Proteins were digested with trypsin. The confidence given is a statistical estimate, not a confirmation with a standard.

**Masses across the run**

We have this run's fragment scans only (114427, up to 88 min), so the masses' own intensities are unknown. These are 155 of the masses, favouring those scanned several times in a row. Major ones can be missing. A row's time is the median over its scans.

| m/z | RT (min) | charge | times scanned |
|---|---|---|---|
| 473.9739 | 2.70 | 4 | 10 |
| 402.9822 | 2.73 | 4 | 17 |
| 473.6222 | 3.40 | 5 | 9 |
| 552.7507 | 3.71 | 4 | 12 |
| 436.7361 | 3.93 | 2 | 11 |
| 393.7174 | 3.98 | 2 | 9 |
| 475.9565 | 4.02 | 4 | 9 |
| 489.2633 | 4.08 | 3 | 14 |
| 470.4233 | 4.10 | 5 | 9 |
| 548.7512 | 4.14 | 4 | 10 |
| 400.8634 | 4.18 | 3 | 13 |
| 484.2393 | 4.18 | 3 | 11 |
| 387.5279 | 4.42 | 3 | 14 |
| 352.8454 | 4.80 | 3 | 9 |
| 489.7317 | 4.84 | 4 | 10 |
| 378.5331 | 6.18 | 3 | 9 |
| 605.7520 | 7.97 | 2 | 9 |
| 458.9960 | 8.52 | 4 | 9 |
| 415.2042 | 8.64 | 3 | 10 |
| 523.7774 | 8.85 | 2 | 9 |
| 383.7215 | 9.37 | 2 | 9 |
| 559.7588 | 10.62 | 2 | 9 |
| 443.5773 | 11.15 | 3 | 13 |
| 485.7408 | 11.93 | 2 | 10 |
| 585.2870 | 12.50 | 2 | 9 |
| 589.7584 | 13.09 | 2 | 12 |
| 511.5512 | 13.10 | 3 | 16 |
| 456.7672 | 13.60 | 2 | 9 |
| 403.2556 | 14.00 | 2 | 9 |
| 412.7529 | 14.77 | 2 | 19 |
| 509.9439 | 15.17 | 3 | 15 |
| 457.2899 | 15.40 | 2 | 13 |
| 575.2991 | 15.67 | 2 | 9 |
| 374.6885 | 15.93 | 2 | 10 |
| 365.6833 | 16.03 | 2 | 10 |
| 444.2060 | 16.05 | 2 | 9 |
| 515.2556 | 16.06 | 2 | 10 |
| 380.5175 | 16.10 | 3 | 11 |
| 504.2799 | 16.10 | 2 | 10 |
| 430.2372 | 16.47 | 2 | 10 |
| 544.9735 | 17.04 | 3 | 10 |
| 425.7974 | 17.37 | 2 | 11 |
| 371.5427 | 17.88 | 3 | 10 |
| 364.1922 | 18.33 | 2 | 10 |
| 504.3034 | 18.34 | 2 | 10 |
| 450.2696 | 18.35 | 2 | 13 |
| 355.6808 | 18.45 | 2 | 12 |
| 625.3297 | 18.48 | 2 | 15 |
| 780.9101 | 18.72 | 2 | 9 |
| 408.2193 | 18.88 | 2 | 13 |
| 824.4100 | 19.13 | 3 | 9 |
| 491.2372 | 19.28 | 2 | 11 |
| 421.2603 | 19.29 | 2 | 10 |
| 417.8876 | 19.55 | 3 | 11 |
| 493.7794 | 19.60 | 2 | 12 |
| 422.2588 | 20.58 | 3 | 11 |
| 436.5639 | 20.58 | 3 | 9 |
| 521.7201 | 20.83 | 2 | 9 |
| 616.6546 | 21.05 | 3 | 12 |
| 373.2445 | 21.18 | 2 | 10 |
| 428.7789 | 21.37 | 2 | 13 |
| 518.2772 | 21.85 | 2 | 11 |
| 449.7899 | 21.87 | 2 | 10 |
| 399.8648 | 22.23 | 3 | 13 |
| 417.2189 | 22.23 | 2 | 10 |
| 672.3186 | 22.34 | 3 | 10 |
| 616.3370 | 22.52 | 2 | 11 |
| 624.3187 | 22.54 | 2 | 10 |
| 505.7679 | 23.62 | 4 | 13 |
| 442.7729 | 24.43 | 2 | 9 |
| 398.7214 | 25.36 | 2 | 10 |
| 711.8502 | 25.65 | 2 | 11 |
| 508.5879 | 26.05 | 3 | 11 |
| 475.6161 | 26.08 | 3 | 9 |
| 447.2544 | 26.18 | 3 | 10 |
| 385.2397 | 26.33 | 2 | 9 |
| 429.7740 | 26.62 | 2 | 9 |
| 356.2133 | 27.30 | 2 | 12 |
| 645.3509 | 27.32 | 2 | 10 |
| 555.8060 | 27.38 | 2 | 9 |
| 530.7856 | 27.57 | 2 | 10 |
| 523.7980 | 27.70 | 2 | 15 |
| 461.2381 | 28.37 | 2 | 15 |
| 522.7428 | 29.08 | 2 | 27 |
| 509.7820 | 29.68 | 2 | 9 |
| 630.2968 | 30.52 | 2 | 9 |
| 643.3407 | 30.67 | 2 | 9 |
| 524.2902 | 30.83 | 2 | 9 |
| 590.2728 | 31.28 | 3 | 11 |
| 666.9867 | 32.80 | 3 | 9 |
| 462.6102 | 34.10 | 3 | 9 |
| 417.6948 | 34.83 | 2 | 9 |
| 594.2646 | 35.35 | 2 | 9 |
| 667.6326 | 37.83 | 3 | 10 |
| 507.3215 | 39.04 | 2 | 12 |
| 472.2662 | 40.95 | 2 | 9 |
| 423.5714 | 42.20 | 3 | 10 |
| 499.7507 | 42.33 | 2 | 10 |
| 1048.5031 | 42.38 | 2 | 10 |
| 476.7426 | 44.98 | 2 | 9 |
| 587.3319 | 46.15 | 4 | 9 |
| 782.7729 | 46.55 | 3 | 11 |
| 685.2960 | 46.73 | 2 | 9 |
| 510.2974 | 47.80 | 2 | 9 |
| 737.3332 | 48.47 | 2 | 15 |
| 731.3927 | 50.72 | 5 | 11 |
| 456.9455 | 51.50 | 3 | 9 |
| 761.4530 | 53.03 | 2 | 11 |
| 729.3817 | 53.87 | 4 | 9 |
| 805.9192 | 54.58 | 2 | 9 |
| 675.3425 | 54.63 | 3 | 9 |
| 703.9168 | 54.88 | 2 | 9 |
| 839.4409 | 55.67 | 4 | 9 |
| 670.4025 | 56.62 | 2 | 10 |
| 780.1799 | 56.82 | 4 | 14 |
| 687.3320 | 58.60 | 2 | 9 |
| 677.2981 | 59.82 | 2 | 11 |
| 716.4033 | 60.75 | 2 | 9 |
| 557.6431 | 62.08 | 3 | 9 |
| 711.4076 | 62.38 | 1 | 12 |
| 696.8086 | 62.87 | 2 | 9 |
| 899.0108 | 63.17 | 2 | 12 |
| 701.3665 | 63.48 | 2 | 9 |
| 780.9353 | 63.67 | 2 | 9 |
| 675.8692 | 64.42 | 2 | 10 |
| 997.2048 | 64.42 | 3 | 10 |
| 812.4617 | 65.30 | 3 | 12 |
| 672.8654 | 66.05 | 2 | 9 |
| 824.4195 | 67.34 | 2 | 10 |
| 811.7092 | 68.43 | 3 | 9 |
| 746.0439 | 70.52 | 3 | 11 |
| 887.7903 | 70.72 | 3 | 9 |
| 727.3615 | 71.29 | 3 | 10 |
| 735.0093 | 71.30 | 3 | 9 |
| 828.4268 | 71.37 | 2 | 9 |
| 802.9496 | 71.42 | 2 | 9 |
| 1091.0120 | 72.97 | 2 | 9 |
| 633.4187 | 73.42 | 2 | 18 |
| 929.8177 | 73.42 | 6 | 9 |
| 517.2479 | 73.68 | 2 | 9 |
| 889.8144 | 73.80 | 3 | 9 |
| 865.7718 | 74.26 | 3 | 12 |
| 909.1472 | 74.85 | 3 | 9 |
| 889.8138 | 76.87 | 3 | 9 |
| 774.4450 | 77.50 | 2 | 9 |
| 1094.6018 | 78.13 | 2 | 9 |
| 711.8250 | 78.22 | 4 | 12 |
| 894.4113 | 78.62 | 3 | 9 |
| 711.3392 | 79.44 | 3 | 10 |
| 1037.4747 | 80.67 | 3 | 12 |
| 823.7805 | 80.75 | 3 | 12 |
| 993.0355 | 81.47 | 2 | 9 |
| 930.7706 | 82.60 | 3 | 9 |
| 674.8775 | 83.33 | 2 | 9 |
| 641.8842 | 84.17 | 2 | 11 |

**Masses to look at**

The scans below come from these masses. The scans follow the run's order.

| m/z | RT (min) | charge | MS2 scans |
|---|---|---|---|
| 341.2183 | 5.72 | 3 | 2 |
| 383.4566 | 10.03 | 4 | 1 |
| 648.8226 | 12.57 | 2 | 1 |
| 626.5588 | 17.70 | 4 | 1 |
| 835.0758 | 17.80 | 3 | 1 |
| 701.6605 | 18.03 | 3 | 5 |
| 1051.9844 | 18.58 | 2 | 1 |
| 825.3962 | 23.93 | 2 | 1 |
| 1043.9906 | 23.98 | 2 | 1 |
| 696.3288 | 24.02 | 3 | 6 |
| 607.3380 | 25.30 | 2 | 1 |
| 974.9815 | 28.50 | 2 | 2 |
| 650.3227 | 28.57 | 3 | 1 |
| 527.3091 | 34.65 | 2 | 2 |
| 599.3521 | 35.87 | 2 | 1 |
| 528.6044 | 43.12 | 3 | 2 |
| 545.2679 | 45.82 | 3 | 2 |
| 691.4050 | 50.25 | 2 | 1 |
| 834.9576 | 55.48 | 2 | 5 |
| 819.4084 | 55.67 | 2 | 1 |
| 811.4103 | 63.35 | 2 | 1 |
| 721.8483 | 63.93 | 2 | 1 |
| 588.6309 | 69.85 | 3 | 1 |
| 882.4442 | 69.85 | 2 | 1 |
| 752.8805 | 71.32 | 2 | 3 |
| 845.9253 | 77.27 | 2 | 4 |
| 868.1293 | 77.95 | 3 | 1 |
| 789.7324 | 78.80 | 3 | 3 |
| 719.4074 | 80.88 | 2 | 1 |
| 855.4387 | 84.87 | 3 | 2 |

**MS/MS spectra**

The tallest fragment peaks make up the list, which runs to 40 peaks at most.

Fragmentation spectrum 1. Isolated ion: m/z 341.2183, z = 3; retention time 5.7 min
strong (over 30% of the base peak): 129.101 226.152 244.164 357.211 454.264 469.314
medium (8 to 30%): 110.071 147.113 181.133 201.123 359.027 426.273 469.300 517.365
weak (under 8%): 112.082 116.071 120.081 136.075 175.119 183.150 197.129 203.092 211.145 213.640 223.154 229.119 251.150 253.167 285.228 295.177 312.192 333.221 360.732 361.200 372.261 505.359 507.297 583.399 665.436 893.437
Interpretation: KDIPVPKPK, probability 0.50; else KDLPVPKPK, probability 0.50
Fragment annotation under the best match:
- 147.113: y1 +K
- 244.164: y2 +P
- 372.261: y3 +K
- 469.314: y4 +P
- 665.436: y6 +PV
- 333.221: y6(2+)
- 357.211: b3 +KDI
- 454.264: b4 +P
- 129.101: y1-H2O
- 426.273: a4
- 183.150: int IP-CO
- 197.129: int PV
- 201.123: int DI-CO
- 211.145: int IP
- 229.119: int DI

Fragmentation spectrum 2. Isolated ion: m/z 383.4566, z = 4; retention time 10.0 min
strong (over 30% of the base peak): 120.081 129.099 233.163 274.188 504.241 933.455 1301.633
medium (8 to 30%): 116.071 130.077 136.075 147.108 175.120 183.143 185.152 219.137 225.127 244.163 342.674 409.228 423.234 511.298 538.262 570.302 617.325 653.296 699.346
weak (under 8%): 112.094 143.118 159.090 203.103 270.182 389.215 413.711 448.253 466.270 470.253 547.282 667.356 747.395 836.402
Interpretation: VLQEKPHEFFTR, probability 0.99
Fragment annotation:
- 175.120: y1 +R
- 423.234: y3 +FT
- 570.302: y4 +F
- 699.346: y5 +E
- 836.402: y6 +H
- 933.455: y7 +P
- 1301.633: y10-NH3
- 120.081: imm(F)

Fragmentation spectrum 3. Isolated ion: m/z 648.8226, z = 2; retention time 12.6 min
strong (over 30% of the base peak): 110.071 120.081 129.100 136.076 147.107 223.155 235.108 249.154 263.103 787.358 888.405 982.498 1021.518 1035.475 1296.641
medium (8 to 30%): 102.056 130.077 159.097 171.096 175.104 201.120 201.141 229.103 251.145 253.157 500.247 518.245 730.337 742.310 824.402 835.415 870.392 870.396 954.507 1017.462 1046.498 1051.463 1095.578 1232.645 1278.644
Interpretation: HINFM[Oxidation]TQYVK, probability 0.35
Fragment annotation:
- 1046.498: y8
- 251.145: b2 +HI
- 888.405: b7
- 1051.463: b8 +Y
- 982.498: y8-CH4SO
- 1095.578: y9-CH4SO
- 824.402: b7-CH4SO
- 870.392: b7-H2O
- 223.155: a2
- 1296.641: parent
- 110.071: imm(H)
- 120.081: imm(F)
- 136.076: imm(Y)

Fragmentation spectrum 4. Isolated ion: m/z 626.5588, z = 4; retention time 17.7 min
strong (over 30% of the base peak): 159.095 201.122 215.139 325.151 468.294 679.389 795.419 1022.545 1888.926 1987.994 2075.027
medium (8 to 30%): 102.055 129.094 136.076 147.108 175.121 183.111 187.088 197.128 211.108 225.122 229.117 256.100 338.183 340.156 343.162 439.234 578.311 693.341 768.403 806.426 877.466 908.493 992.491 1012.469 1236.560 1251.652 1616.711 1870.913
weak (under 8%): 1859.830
Interpretation: EIDASVATRPAGVDEDALDKDSTK, probability 0.90
Fragment annotation:
- 578.311: y5
- 693.341: y6 +D
- 806.426: y7 +L
- 877.466: y8 +A
- 439.234: y8(2+)
- 992.491: y9 +D
- 1236.560: y11 +DE
- 1888.926: y18
- 1987.994: y19 +V
- 2075.027: y20 +S
- 159.095: y3-H2O(2+)
- 1870.913: y18-H2O
- 225.122: b2-H2O
- 102.055: a1
- 215.139: a2
- 201.122: int ID-CO
- 229.117: int ID
- 343.162: int AGVD

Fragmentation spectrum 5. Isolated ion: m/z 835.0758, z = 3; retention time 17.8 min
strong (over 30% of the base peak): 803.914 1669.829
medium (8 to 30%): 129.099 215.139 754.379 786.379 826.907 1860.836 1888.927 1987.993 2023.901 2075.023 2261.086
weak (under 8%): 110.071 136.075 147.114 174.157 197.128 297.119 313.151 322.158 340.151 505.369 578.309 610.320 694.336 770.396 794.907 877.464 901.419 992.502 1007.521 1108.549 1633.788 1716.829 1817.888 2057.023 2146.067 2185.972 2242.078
The same neutral mass as scan 4, at another charge and at about the same time. The peaks in common include scan 4's y5, y8, y18, y19 and y20.
Interpretation: EIDASVATRPAGVDEDALDKDSTK, probability 0.90
Fragment annotation:
- 147.114: y1 +K
- 578.309: y5
- 877.464: y8 +ALD
- 1716.829: y16
- 1817.888: y17 +T
- 1888.927: y18 +A
- 1987.993: y19 +V
- 2075.023: y20 +S
- 2146.067: y21 +A
- 2261.086: y22 +D
- 2057.023: y20-H2O
- 340.151: b3-H2O
- 215.139: a2

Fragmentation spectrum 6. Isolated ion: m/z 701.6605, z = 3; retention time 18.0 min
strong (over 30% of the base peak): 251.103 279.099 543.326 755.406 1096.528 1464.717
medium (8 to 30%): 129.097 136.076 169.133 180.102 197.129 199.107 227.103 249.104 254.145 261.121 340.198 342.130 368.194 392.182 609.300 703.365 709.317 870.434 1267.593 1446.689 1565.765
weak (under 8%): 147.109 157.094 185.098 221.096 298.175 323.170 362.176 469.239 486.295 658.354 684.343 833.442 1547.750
Interpretation: DYIM[Oxidation]TPVGNPEDPDGPNKK, probability 0.99
Fragment annotation:
- 543.326: y5
- 658.354: y6 +D
- 755.406: y7 +P
- 870.434: y8 +D
- 1096.528: y10 +PE
- 1267.593: y12 +GN
- 279.099: b2 +DY
- 392.182: b3 +I
- 1446.689: y14-NH3
- 1547.750: y15-NH3
- 251.103: a2
- 169.133: int PV-CO
- 197.129: int PV
- 199.107: int TP
- 227.103: int PE
- 298.175: int TPV
- 340.198: int PNK
- 342.130: int PED
- 362.176: int IM[Oxidation]T
- 368.194: int PVGN
- 609.300: int PDGPNK
- 136.076: imm(Y)

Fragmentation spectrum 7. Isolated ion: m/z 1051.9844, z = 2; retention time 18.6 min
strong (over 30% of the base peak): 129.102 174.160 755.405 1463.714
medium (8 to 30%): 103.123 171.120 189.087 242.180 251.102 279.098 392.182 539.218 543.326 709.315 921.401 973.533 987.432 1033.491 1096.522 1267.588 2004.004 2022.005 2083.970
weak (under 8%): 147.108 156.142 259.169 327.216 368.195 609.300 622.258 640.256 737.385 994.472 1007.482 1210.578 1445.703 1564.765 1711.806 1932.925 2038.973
Same neutral mass as scan 6, at another charge. Recurring here: that scan's b2, b3, y5, y7, y10 and y12.
Interpretation: DYIM[Oxidation]TPVGNPEDPDGPNKK, probability 0.99
Fragment annotation:
- 543.326: y5
- 755.405: y7 +PD
- 1096.522: y10 +PED
- 1210.578: y11 +N
- 1267.588: y12 +G
- 1463.714: y14 +PV
- 1564.765: y15 +T
- 1711.806: y16 +M[Oxidation]
- 994.472: y18(2+) +YI
- 279.098: b2 +DY
- 392.182: b3 +I
- 539.218: b4 +M[Oxidation]
- 129.102: y1-H2O
- 1445.703: y14-H2O
- 622.258: b5-H2O
- 251.102: a2
- 368.195: int PVGN
- 609.300: int PDGPNK

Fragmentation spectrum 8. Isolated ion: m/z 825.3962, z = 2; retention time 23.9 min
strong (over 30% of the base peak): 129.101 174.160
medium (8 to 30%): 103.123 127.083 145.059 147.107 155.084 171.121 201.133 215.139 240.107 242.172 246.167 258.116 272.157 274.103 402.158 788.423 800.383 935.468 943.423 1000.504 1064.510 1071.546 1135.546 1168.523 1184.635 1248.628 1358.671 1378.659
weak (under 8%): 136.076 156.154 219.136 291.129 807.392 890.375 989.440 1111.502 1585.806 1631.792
Interpretation: SGEQLAEM[Oxidation]YHELVK, probability 0.99
Fragment annotation:
- 788.423: y6
- 935.468: y7 +M[Oxidation]
- 1064.510: y8 +E
- 1135.546: y9 +A
- 1248.628: y10 +L
- 145.059: b2 +SG
- 274.103: b3 +E
- 402.158: b4 +Q
- 129.101: y1-H2O
- 1000.504: y8-CH4SO
- 1071.546: y9-CH4SO
- 1184.635: y10-CH4SO
- 1358.671: y11-H2O
- 136.076: imm(Y)

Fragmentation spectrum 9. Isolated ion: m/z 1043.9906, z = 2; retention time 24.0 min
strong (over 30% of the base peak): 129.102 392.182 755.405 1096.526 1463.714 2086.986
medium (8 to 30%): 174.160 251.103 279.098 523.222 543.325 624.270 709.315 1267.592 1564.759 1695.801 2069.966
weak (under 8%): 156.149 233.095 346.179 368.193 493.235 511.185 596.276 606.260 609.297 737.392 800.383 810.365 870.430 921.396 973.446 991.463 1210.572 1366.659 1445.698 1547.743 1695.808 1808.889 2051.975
Compared with scan 7, the neutral mass is about 15.99 Da lighter. Shared peaks include scan 7's b3, y5, y7, y10, y11, y12, y14 and y15. Moved by the same mass: scan 7's b4 to 523.222, y16 to 1695.801.
Interpretation: DYIMTPVGNPEDPDGPNKK, probability 0.99
Fragment annotation:
- 543.325: y5
- 755.405: y7 +PD
- 870.430: y8 +D
- 1096.526: y10 +PE
- 1210.572: y11 +N
- 1267.592: y12 +G
- 1366.659: y13 +V
- 1463.714: y14 +P
- 1564.759: y15 +T
- 1695.801: y16 +M
- 1808.889: y17 +I
- 279.098: b2 +DY
- 392.182: b3 +I
- 523.222: b4 +M
- 624.270: b5 +T
- 991.463: b9
- 129.102: y1-H2O
- 737.392: y7-H2O
- 1445.698: y14-H2O
- 1547.743: y15-NH3
- 606.260: b5-H2O
- 973.446: b9-H2O
- 251.103: a2
- 596.276: a5
- 2086.986: parent
- 233.095: int MT
- 346.179: int IMT
- 368.193: int PVGN
- 609.297: int PDGPNK

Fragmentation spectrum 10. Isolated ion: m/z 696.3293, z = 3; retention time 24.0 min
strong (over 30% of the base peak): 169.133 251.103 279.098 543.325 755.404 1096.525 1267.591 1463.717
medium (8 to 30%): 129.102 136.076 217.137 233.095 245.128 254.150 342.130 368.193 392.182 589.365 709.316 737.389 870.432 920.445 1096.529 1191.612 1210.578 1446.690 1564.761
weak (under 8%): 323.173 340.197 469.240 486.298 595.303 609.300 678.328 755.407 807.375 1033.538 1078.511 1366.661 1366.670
Same neutral mass as scan 9, at another charge and at about the same time. Recurring here: scan 9's y7, y8, y10, y11, y12, y13, y14 and y15.
Interpretation: DYIMTPVGNPEDPDGPNKK, probability 0.99
Fragment annotation:
- 543.325: y5
- 755.404: y7 +PD
- 870.432: y8 +D
- 1096.525: y10 +PE
- 1210.578: y11 +N
- 1267.591: y12 +G
- 1366.661: y13 +V
- 1463.717: y14 +P
- 1564.761: y15 +T
- 279.098: b2 +DY
- 392.182: b3 +I
- 129.102: y1-H2O
- 737.389: y7-H2O
- 1078.511: y10-H2O
- 1446.690: y14-NH3
- 251.103: a2
- 233.095: int MT
- 254.150: int PVG
- 340.197: int PNK
- 342.130: int PED
- 368.193: int PVGN
- 609.300: int PDGPNK
- 136.076: imm(Y)

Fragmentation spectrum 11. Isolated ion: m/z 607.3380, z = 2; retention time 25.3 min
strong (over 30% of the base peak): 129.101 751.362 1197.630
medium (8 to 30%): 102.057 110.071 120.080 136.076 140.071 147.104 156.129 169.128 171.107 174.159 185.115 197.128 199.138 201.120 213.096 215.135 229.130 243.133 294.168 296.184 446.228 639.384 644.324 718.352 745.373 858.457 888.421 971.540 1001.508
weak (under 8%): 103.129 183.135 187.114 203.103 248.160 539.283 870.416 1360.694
Interpretation: EILLTPTPDSK, probability 0.99
Fragment annotation:
- 446.228: y4
- 644.324: y6 +PT
- 745.373: y7 +T
- 858.457: y8 +L
- 971.540: y9 +L
- 243.133: b2 +EI
- 129.101: y1-H2O
- 102.057: a1
Probably co-isolated: ETVEYPVLHPDQYTK (3+, m/z 606.97): y2 248.160, y4 539.283, y6 751.362, y7 888.421, y8 1001.508, y10 1197.630, y11 1360.694

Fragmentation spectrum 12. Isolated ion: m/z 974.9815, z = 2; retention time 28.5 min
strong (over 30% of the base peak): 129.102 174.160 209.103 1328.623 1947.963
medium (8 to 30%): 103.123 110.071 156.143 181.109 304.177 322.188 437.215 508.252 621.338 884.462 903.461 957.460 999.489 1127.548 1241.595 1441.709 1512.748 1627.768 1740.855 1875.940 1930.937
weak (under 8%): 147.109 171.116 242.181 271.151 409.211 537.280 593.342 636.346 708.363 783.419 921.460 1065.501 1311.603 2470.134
Interpretation: HAIDAISNQDTFVQAYR, probability 0.99
Fragment annotation:
- 537.280: y4
- 636.346: y5 +V
- 783.419: y6 +F
- 884.462: y7 +T
- 999.489: y8 +D
- 1127.548: y9 +Q
- 1241.595: y10 +N
- 1328.623: y11 +S
- 1441.709: y12 +I
- 1512.748: y13 +A
- 1627.768: y14 +D
- 1740.855: y15 +I
- 209.103: b2 +HA
- 322.188: b3 +I
- 437.215: b4 +D
- 508.252: b5 +A
- 621.338: b6 +I
- 708.363: b7 +S
- 1065.501: b10 +NQD
- 1311.603: y11-NH3
- 304.177: b3-H2O
- 181.109: a2
- 593.342: a6
- 110.071: imm(H)

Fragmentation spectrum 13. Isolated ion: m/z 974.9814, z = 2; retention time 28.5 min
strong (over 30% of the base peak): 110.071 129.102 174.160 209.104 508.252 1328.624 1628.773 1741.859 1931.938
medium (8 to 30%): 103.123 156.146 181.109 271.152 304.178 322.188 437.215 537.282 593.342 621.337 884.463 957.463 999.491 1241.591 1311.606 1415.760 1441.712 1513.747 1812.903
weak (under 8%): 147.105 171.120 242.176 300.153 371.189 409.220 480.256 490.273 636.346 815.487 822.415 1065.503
The same precursor as scan 12 and at about the same time. Shared peaks include scan 12's b10, y4, y5, y7, y8, y10, y11 and y12.
Interpretation: HAIDAISNQDTFVQAYR, probability 0.99
Fragment annotation:
- 409.220: y3 +AYR
- 537.282: y4 +Q
- 636.346: y5 +V
- 884.463: y7 +TF
- 999.491: y8 +D
- 1241.591: y10 +NQ
- 1328.624: y11 +S
- 1441.712: y12 +I
- 209.104: b2 +HA
- 322.188: b3 +I
- 437.215: b4 +D
- 508.252: b5 +A
- 621.337: b6 +I
- 822.415: b8 +SN
- 1065.503: b10 +QD
- 1311.606: y11-NH3
- 304.178: b3-H2O
- 181.109: a2
- 480.256: a5
- 593.342: a6
- 300.153: int AID
- 110.071: imm(H)

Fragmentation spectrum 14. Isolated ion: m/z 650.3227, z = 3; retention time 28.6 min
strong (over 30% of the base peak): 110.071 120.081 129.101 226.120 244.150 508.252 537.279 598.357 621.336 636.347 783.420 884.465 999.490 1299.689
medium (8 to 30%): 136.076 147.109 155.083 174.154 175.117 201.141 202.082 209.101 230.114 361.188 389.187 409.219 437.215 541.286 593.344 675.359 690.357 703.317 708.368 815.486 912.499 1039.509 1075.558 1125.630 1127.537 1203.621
The same neutral mass as scan 13, in a different charge state and at about the same time. Shared peaks include scan 13's b4, b5, b6, y3, y4, y5, y7 and y8.
Interpretation: HAIDAISNQDTFVQAYR, probability 0.99
Fragment annotation:
- 175.117: y1 +R
- 409.219: y3 +AY
- 537.279: y4 +Q
- 636.347: y5 +V
- 783.420: y6 +F
- 884.465: y7 +T
- 999.490: y8 +D
- 209.101: b2 +HA
- 437.215: b4 +ID
- 508.252: b5 +A
- 621.336: b6 +I
- 708.368: b7 +S
- 690.357: b7-H2O
- 593.344: a6
- 202.082: int SN
- 110.071: imm(H)
- 120.081: imm(F)
- 136.076: imm(Y)

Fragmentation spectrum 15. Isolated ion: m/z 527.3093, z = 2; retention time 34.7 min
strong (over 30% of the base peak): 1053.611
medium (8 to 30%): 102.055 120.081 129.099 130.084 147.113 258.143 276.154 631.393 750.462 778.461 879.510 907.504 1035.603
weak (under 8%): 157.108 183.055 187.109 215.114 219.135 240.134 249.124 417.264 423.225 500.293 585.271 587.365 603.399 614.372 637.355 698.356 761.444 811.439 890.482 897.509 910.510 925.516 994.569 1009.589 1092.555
Interpretation: RFITLFEK, probability 0.99
Fragment annotation:
- 147.113: y1 +K
- 276.154: y2 +E
- 423.225: y3 +F
- 637.355: y5 +TL
- 897.509: y7 +FI
- 417.264: b3 +RFI
- 631.393: b5 +TL
- 778.461: b6 +F
- 907.504: b7 +E
- 130.084: y1-NH3
- 258.143: y2-H2O
- 500.293: b4-H2O
- 614.372: b5-NH3
- 890.482: b7-NH3
- 603.399: a5
- 750.462: a6
- 879.510: a7
- 1053.611: parent
- 102.055: imm(E)
- 120.081: imm(F)

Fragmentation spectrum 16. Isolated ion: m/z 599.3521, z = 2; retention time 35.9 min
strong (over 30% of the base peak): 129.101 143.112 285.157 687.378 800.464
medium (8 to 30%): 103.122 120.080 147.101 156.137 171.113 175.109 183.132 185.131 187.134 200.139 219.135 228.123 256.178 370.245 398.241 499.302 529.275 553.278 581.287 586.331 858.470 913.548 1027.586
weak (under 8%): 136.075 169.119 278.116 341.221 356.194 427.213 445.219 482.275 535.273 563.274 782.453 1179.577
Interpretation: AVNLLTSPINR, probability 0.99
Fragment annotation:
- 499.302: y4
- 586.331: y5 +S
- 687.378: y6 +T
- 800.464: y7 +L
- 913.548: y8 +L
- 1027.586: y9 +N
- 171.113: b2 +AV
- 285.157: b3 +N
- 398.241: b4 +L
- 482.275: y4-NH3
- 782.453: y7-H2O
- 370.245: a4
- 341.221: int NLL

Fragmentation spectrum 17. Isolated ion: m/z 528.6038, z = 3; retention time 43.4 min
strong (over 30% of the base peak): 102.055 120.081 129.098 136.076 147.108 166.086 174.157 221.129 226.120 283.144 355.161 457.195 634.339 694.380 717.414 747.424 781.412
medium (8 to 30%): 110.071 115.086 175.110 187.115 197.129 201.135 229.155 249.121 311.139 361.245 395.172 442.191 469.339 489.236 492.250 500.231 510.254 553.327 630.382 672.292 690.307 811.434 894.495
Interpretation: TFSPQEISSM[Oxidation]VLTK, probability 0.90
Fragment annotation:
- 361.245: y3 +LTK
- 694.380: y6 +SM[Oxidation]V
- 781.412: y7 +S
- 894.495: y8 +I
- 249.121: b2 +TF
- 690.307: b6
- 630.382: y6-CH4SO
- 717.414: y7-CH4SO
- 672.292: b6-H2O
- 221.129: a2
- 355.161: int PQE
- 442.191: int SPQE
- 102.055: imm(E)
- 120.081: imm(F)

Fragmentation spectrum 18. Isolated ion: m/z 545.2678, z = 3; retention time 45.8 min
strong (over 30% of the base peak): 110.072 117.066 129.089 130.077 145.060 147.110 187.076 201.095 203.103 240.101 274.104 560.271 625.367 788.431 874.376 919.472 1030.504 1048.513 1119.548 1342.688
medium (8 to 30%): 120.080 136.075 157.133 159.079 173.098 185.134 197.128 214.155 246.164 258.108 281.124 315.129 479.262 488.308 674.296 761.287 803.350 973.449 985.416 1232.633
Compared with scan 8, this peptide measures about 16.00 Da lighter. Shared peaks include that scan's b2, b3 and y6. Shifted by that mass: scan 8's y7 to 919.472, y8 to 1048.513, y9 to 1119.548, y10 to 1232.633.
Interpretation: SGEQLAEMYHELVK, probability 0.99
Fragment annotation:
- 147.110: y1 +K
- 488.308: y4 +ELV
- 625.367: y5 +H
- 788.431: y6 +Y
- 919.472: y7 +M
- 1048.513: y8 +E
- 1119.548: y9 +A
- 1232.633: y10 +L
- 145.060: b2 +SG
- 274.104: b3 +E
- 1030.504: y8-H2O
- 1342.688: y11-H2O
- 117.066: a2
- 258.108: int EQ
- 315.129: int GEQ
- 479.262: int HELV
- 110.072: imm(H)
- 136.075: imm(Y)

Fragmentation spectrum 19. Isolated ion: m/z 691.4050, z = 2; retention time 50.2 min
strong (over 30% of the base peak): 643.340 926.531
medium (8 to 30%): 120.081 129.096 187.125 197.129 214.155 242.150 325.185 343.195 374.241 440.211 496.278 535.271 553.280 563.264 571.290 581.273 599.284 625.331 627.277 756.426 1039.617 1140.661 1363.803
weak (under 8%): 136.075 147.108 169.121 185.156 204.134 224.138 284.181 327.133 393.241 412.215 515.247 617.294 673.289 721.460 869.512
Interpretation: QLTIGLIPGDGIGK, probability 0.99
Fragment annotation:
- 204.134: y2 +GK
- 374.241: y4 +GI
- 643.340: y7 +PGD
- 756.426: y8 +I
- 869.512: y9 +L
- 926.531: y10 +G
- 1039.617: y11 +I
- 1140.661: y12 +T
- 242.150: b2 +QL
- 343.195: b3 +T
- 625.331: y7-H2O
- 224.138: b2-H2O
- 325.185: b3-H2O
- 496.278: b5-NH3
- 721.460: b7-H2O
- 214.155: a2
- 440.211: int PGDGI

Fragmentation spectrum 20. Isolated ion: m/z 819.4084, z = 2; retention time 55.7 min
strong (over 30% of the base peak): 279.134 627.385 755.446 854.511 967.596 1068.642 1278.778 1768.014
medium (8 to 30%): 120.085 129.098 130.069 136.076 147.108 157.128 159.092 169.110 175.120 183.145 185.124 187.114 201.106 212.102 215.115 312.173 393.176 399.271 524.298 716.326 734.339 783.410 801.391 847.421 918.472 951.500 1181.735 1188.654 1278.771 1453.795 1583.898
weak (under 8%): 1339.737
Interpretation: TM[Oxidation]AETALIAEQAIPY, probability 0.80
Fragment annotation:
- 279.134: y2 +PY
- 734.339: b7
- 847.421: b8 +I
- 918.472: b9 +A
- 716.326: b7-H2O
- 136.076: imm(Y)

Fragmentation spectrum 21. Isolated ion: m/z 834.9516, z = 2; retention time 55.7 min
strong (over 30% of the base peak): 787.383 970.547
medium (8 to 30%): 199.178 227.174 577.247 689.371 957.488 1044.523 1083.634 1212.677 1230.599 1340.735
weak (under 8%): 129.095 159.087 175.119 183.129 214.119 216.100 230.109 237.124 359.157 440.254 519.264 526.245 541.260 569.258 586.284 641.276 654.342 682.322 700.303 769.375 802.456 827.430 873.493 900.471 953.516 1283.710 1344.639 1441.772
Interpretation: unassigned

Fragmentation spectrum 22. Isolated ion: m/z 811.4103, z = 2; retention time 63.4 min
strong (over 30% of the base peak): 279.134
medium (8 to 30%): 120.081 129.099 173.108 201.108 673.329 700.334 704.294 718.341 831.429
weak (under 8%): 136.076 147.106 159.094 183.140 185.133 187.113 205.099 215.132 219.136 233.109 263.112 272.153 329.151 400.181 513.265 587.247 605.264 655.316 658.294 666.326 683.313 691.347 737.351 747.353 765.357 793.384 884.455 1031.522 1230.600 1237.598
Interpretation: TMAETALIAEQAIPY, probability 0.90
Fragment annotation:
- 279.134: y2 +PY
- 605.264: b6
- 718.341: b7 +L
- 831.429: b8 +I
- 1031.522: b10 +AE
- 1230.600: b12 +QA
- 587.247: b6-H2O
- 700.334: b7-H2O
- 884.455: b9-H2O
- 205.099: a2
- 400.181: int AEQA
- 136.076: imm(Y)

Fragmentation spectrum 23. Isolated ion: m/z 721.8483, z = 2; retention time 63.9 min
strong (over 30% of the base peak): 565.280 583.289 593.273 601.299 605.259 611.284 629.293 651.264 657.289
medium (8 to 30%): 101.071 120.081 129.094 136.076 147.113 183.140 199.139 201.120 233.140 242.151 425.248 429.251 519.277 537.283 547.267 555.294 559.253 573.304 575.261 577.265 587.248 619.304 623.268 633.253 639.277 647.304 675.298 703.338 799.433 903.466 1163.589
Interpretation: unknown

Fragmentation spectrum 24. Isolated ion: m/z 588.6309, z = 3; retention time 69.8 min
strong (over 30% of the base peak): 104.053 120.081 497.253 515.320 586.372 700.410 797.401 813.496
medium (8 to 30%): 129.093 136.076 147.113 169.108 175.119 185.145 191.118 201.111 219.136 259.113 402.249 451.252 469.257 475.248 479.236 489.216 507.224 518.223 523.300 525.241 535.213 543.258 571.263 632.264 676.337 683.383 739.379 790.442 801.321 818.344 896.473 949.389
Interpretation: NPQYEWMLNALNLR picked at isotope +2, probability 0.99
Fragment annotation:
- 175.119: y1 +R
- 402.249: y3 +NL
- 515.320: y4 +L
- 586.372: y5 +A
- 700.410: y6 +N
- 813.496: y7 +L
- 632.264: b5
- 818.344: b6 +W
- 949.389: b7 +M
- 683.383: y6-NH3
- 801.321: b6-NH3
- 518.223: int PQYE
- 104.053: imm(M)
- 136.076: imm(Y)

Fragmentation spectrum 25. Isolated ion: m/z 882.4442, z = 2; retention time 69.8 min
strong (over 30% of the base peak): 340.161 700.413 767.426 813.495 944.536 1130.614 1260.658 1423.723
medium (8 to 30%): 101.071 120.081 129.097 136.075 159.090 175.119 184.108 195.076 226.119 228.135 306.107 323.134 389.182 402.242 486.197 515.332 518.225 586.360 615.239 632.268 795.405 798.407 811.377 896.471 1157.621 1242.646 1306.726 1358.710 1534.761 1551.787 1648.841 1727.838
Interpretation: NPQYEWMLNALNLR picked at isotope +2, probability 0.99
Fragment annotation:
- 175.119: y1 +R
- 402.242: y3 +NL
- 515.332: y4 +L
- 700.413: y6 +NA
- 813.495: y7 +L
- 944.536: y8 +M
- 1130.614: y9 +W
- 340.161: b3 +NPQ
- 632.268: b5 +YE
- 195.076: b2-NH3
- 323.134: b3-NH3
- 486.197: b4-NH3
- 615.239: b5-NH3
- 184.108: a2
- 226.119: int PQ
- 228.135: int LN
- 389.182: int PQY
- 518.225: int PQYE
- 101.071: imm(Q)
- 136.075: imm(Y)
- 159.090: imm(W)

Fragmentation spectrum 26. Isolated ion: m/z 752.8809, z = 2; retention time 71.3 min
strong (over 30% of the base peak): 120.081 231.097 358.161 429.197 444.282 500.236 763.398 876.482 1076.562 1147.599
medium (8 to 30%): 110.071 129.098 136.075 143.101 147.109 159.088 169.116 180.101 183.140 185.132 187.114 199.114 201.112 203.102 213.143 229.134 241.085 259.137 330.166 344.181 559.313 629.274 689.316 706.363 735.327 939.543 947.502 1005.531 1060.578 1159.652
Interpretation: [Acetyl]-TDVAAELGFDPSLK, probability 0.99
Fragment annotation:
- 444.282: y4
- 559.313: y5 +D
- 763.398: y7 +GF
- 876.482: y8 +L
- 1005.531: y9 +E
- 1076.562: y10 +A
- 1147.599: y11 +A
- 358.161: b3 +[Acetyl]-TDV
- 429.197: b4 +A
- 500.236: b5 +A
- 629.274: b6 +E
- 241.085: b2-H2O
- 231.097: a2
- 330.166: a3
- 120.081: imm(F)

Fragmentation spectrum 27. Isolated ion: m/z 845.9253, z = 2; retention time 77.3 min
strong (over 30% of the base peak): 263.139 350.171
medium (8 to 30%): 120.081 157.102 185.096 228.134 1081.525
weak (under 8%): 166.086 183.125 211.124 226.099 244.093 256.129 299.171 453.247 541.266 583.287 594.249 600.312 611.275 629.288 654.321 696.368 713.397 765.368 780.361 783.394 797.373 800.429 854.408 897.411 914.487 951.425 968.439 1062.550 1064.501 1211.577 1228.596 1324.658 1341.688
Interpretation: ALNESNPAGNIFISPF, probability 0.99
Fragment annotation:
- 166.086: y1 +F
- 263.139: y2 +P
- 350.171: y3 +S
- 1062.550: y10
- 299.171: b3 +ALN
- 629.288: b6 +ESN
- 797.373: b8 +PA
- 854.408: b9 +G
- 968.439: b10 +N
- 1081.525: b11 +I
- 1228.596: b12 +F
- 1341.688: b13 +I
- 611.275: b6-H2O
- 780.361: b8-NH3
- 951.425: b10-NH3
- 1064.501: b11-NH3
- 1211.577: b12-NH3
- 1324.658: b13-NH3
- 228.134: int LN
- 244.093: int NE
- 453.247: int PAGNI
- 600.312: int PAGNIF
- 120.081: imm(F)

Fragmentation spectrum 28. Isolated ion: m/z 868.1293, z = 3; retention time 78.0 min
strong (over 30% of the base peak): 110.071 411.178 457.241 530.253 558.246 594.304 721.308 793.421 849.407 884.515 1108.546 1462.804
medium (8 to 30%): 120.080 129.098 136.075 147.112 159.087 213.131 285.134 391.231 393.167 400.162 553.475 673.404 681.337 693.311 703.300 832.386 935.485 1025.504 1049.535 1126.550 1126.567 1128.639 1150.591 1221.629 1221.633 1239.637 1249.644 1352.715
Interpretation: SLHMLNSIETLIVTNAAGGINASFK picked at isotope +1, probability 0.90
Fragment annotation:
- 147.112: y1 +K
- 793.421: y8
- 935.485: y10 +AA
- 1049.535: y11 +N
- 1150.591: y12 +T
- 1249.644: y13 +V
- 1025.504: b9
- 1126.550: b10 +T
- 1239.637: b11 +L
- 1352.715: b12 +I
- 1108.546: b10-H2O
- 1221.629: b11-H2O
- 110.071: imm(H)
- 120.080: imm(F)

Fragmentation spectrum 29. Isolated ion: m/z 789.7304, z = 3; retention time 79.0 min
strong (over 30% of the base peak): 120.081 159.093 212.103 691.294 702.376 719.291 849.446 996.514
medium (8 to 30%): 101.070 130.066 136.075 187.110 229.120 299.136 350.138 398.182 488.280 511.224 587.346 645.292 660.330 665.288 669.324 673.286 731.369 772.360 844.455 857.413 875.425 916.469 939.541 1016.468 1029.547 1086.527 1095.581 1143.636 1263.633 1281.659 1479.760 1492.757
Interpretation: STQYNAPLPNWVFFDVNNLK, probability 0.90
Fragment annotation:
- 488.280: y4
- 587.346: y5 +V
- 702.376: y6 +D
- 849.446: y7 +F
- 996.514: y8 +F
- 1095.581: y9 +V
- 1281.659: y10 +W
- 1492.757: y12 +PN
- 665.288: b6
- 875.425: b8 +PL
- 1086.527: b10 +PN
- 299.136: b3-H2O
- 857.413: b8-H2O
- 212.103: int PN
- 398.182: int PNW
- 101.070: imm(Q)
- 120.081: imm(F)
- 136.075: imm(Y)
- 159.093: imm(W)

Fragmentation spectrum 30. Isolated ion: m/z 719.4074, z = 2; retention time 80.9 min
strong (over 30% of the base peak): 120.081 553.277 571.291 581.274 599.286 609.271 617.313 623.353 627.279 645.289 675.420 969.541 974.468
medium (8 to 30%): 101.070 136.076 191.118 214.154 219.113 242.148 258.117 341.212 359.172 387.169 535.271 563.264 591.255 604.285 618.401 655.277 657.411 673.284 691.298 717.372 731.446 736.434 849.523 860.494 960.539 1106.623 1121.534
Interpretation: AFIEQLLPHLEK, probability 0.80
Fragment annotation:
- 623.353: y5
- 736.434: y6 +L
- 849.523: y7 +L
- 1106.623: y9 +EQ
- 219.113: b2 +AF
- 571.291: b5-H2O
- 191.118: a2
- 101.070: imm(Q)
- 120.081: imm(F)

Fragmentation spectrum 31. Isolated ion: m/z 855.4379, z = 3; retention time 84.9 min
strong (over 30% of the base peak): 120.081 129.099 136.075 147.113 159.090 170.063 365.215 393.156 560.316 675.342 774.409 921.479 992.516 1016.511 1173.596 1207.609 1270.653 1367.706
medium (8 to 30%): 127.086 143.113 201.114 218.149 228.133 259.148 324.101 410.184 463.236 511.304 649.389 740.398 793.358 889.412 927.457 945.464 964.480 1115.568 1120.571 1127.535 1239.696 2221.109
Interpretation: MLGLTEAQTVEALSQAFVDGQSLR, probability 0.90
Fragment annotation:
- 560.316: y5
- 675.342: y6 +D
- 774.409: y7 +V
- 921.479: y8 +F
- 992.516: y9 +A
- 1120.571: y10 +Q
- 1207.609: y11 +S
- 945.464: b9
- 1016.511: y19-NH3(2+)
- 927.457: b9-H2O
- 120.081: imm(F)

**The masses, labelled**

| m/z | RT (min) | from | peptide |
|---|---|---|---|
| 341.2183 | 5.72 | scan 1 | KDIPVPKPK (I or L uncertain) |
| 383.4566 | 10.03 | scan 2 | VLQEKPHEFFTR |
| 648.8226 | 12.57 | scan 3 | HINFM[Oxidation]TQYVK (only a guess) |
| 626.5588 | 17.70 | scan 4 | EIDASVATRPAGVDEDALDKDSTK |
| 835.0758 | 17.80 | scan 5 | EIDASVATRPAGVDEDALDKDSTK |
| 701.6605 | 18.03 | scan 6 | DYIM[Oxidation]TPVGNPEDPDGPNKK |
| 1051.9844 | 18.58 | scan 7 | DYIM[Oxidation]TPVGNPEDPDGPNKK |
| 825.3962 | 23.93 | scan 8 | SGEQLAEM[Oxidation]YHELVK |
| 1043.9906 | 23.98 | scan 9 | DYIMTPVGNPEDPDGPNKK |
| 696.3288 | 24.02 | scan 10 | DYIMTPVGNPEDPDGPNKK |
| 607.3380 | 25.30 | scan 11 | EILLTPTPDSK |
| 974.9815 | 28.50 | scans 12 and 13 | HAIDAISNQDTFVQAYR |
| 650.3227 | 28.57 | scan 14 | HAIDAISNQDTFVQAYR |
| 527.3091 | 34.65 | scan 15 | RFITLFEK |
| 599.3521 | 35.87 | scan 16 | AVNLLTSPINR |
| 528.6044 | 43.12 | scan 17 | TFSPQEISSM[Oxidation]VLTK |
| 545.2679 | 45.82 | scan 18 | SGEQLAEMYHELVK |
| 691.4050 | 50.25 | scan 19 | QLTIGLIPGDGIGK |
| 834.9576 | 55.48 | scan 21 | no label |
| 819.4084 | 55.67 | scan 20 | TM[Oxidation]AETALIAEQAIPY (uncertain) |
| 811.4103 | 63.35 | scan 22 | TMAETALIAEQAIPY |
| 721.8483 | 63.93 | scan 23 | no label |
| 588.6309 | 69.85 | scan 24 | NPQYEWMLNALNLR picked at isotope +2 |
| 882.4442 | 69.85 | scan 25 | NPQYEWMLNALNLR picked at isotope +2 |
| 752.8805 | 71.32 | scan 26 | [Acetyl]-TDVAAELGFDPSLK |
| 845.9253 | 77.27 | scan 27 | ALNESNPAGNIFISPF |
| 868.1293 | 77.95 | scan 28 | SLHMLNSIETLIVTNAAGGINASFK picked at isotope +1 |
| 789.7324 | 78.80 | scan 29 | STQYNAPLPNWVFFDVNNLK |
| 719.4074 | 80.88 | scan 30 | AFIEQLLPHLEK (uncertain) |
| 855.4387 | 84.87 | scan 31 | MLGLTEAQTVEALSQAFVDGQSLR |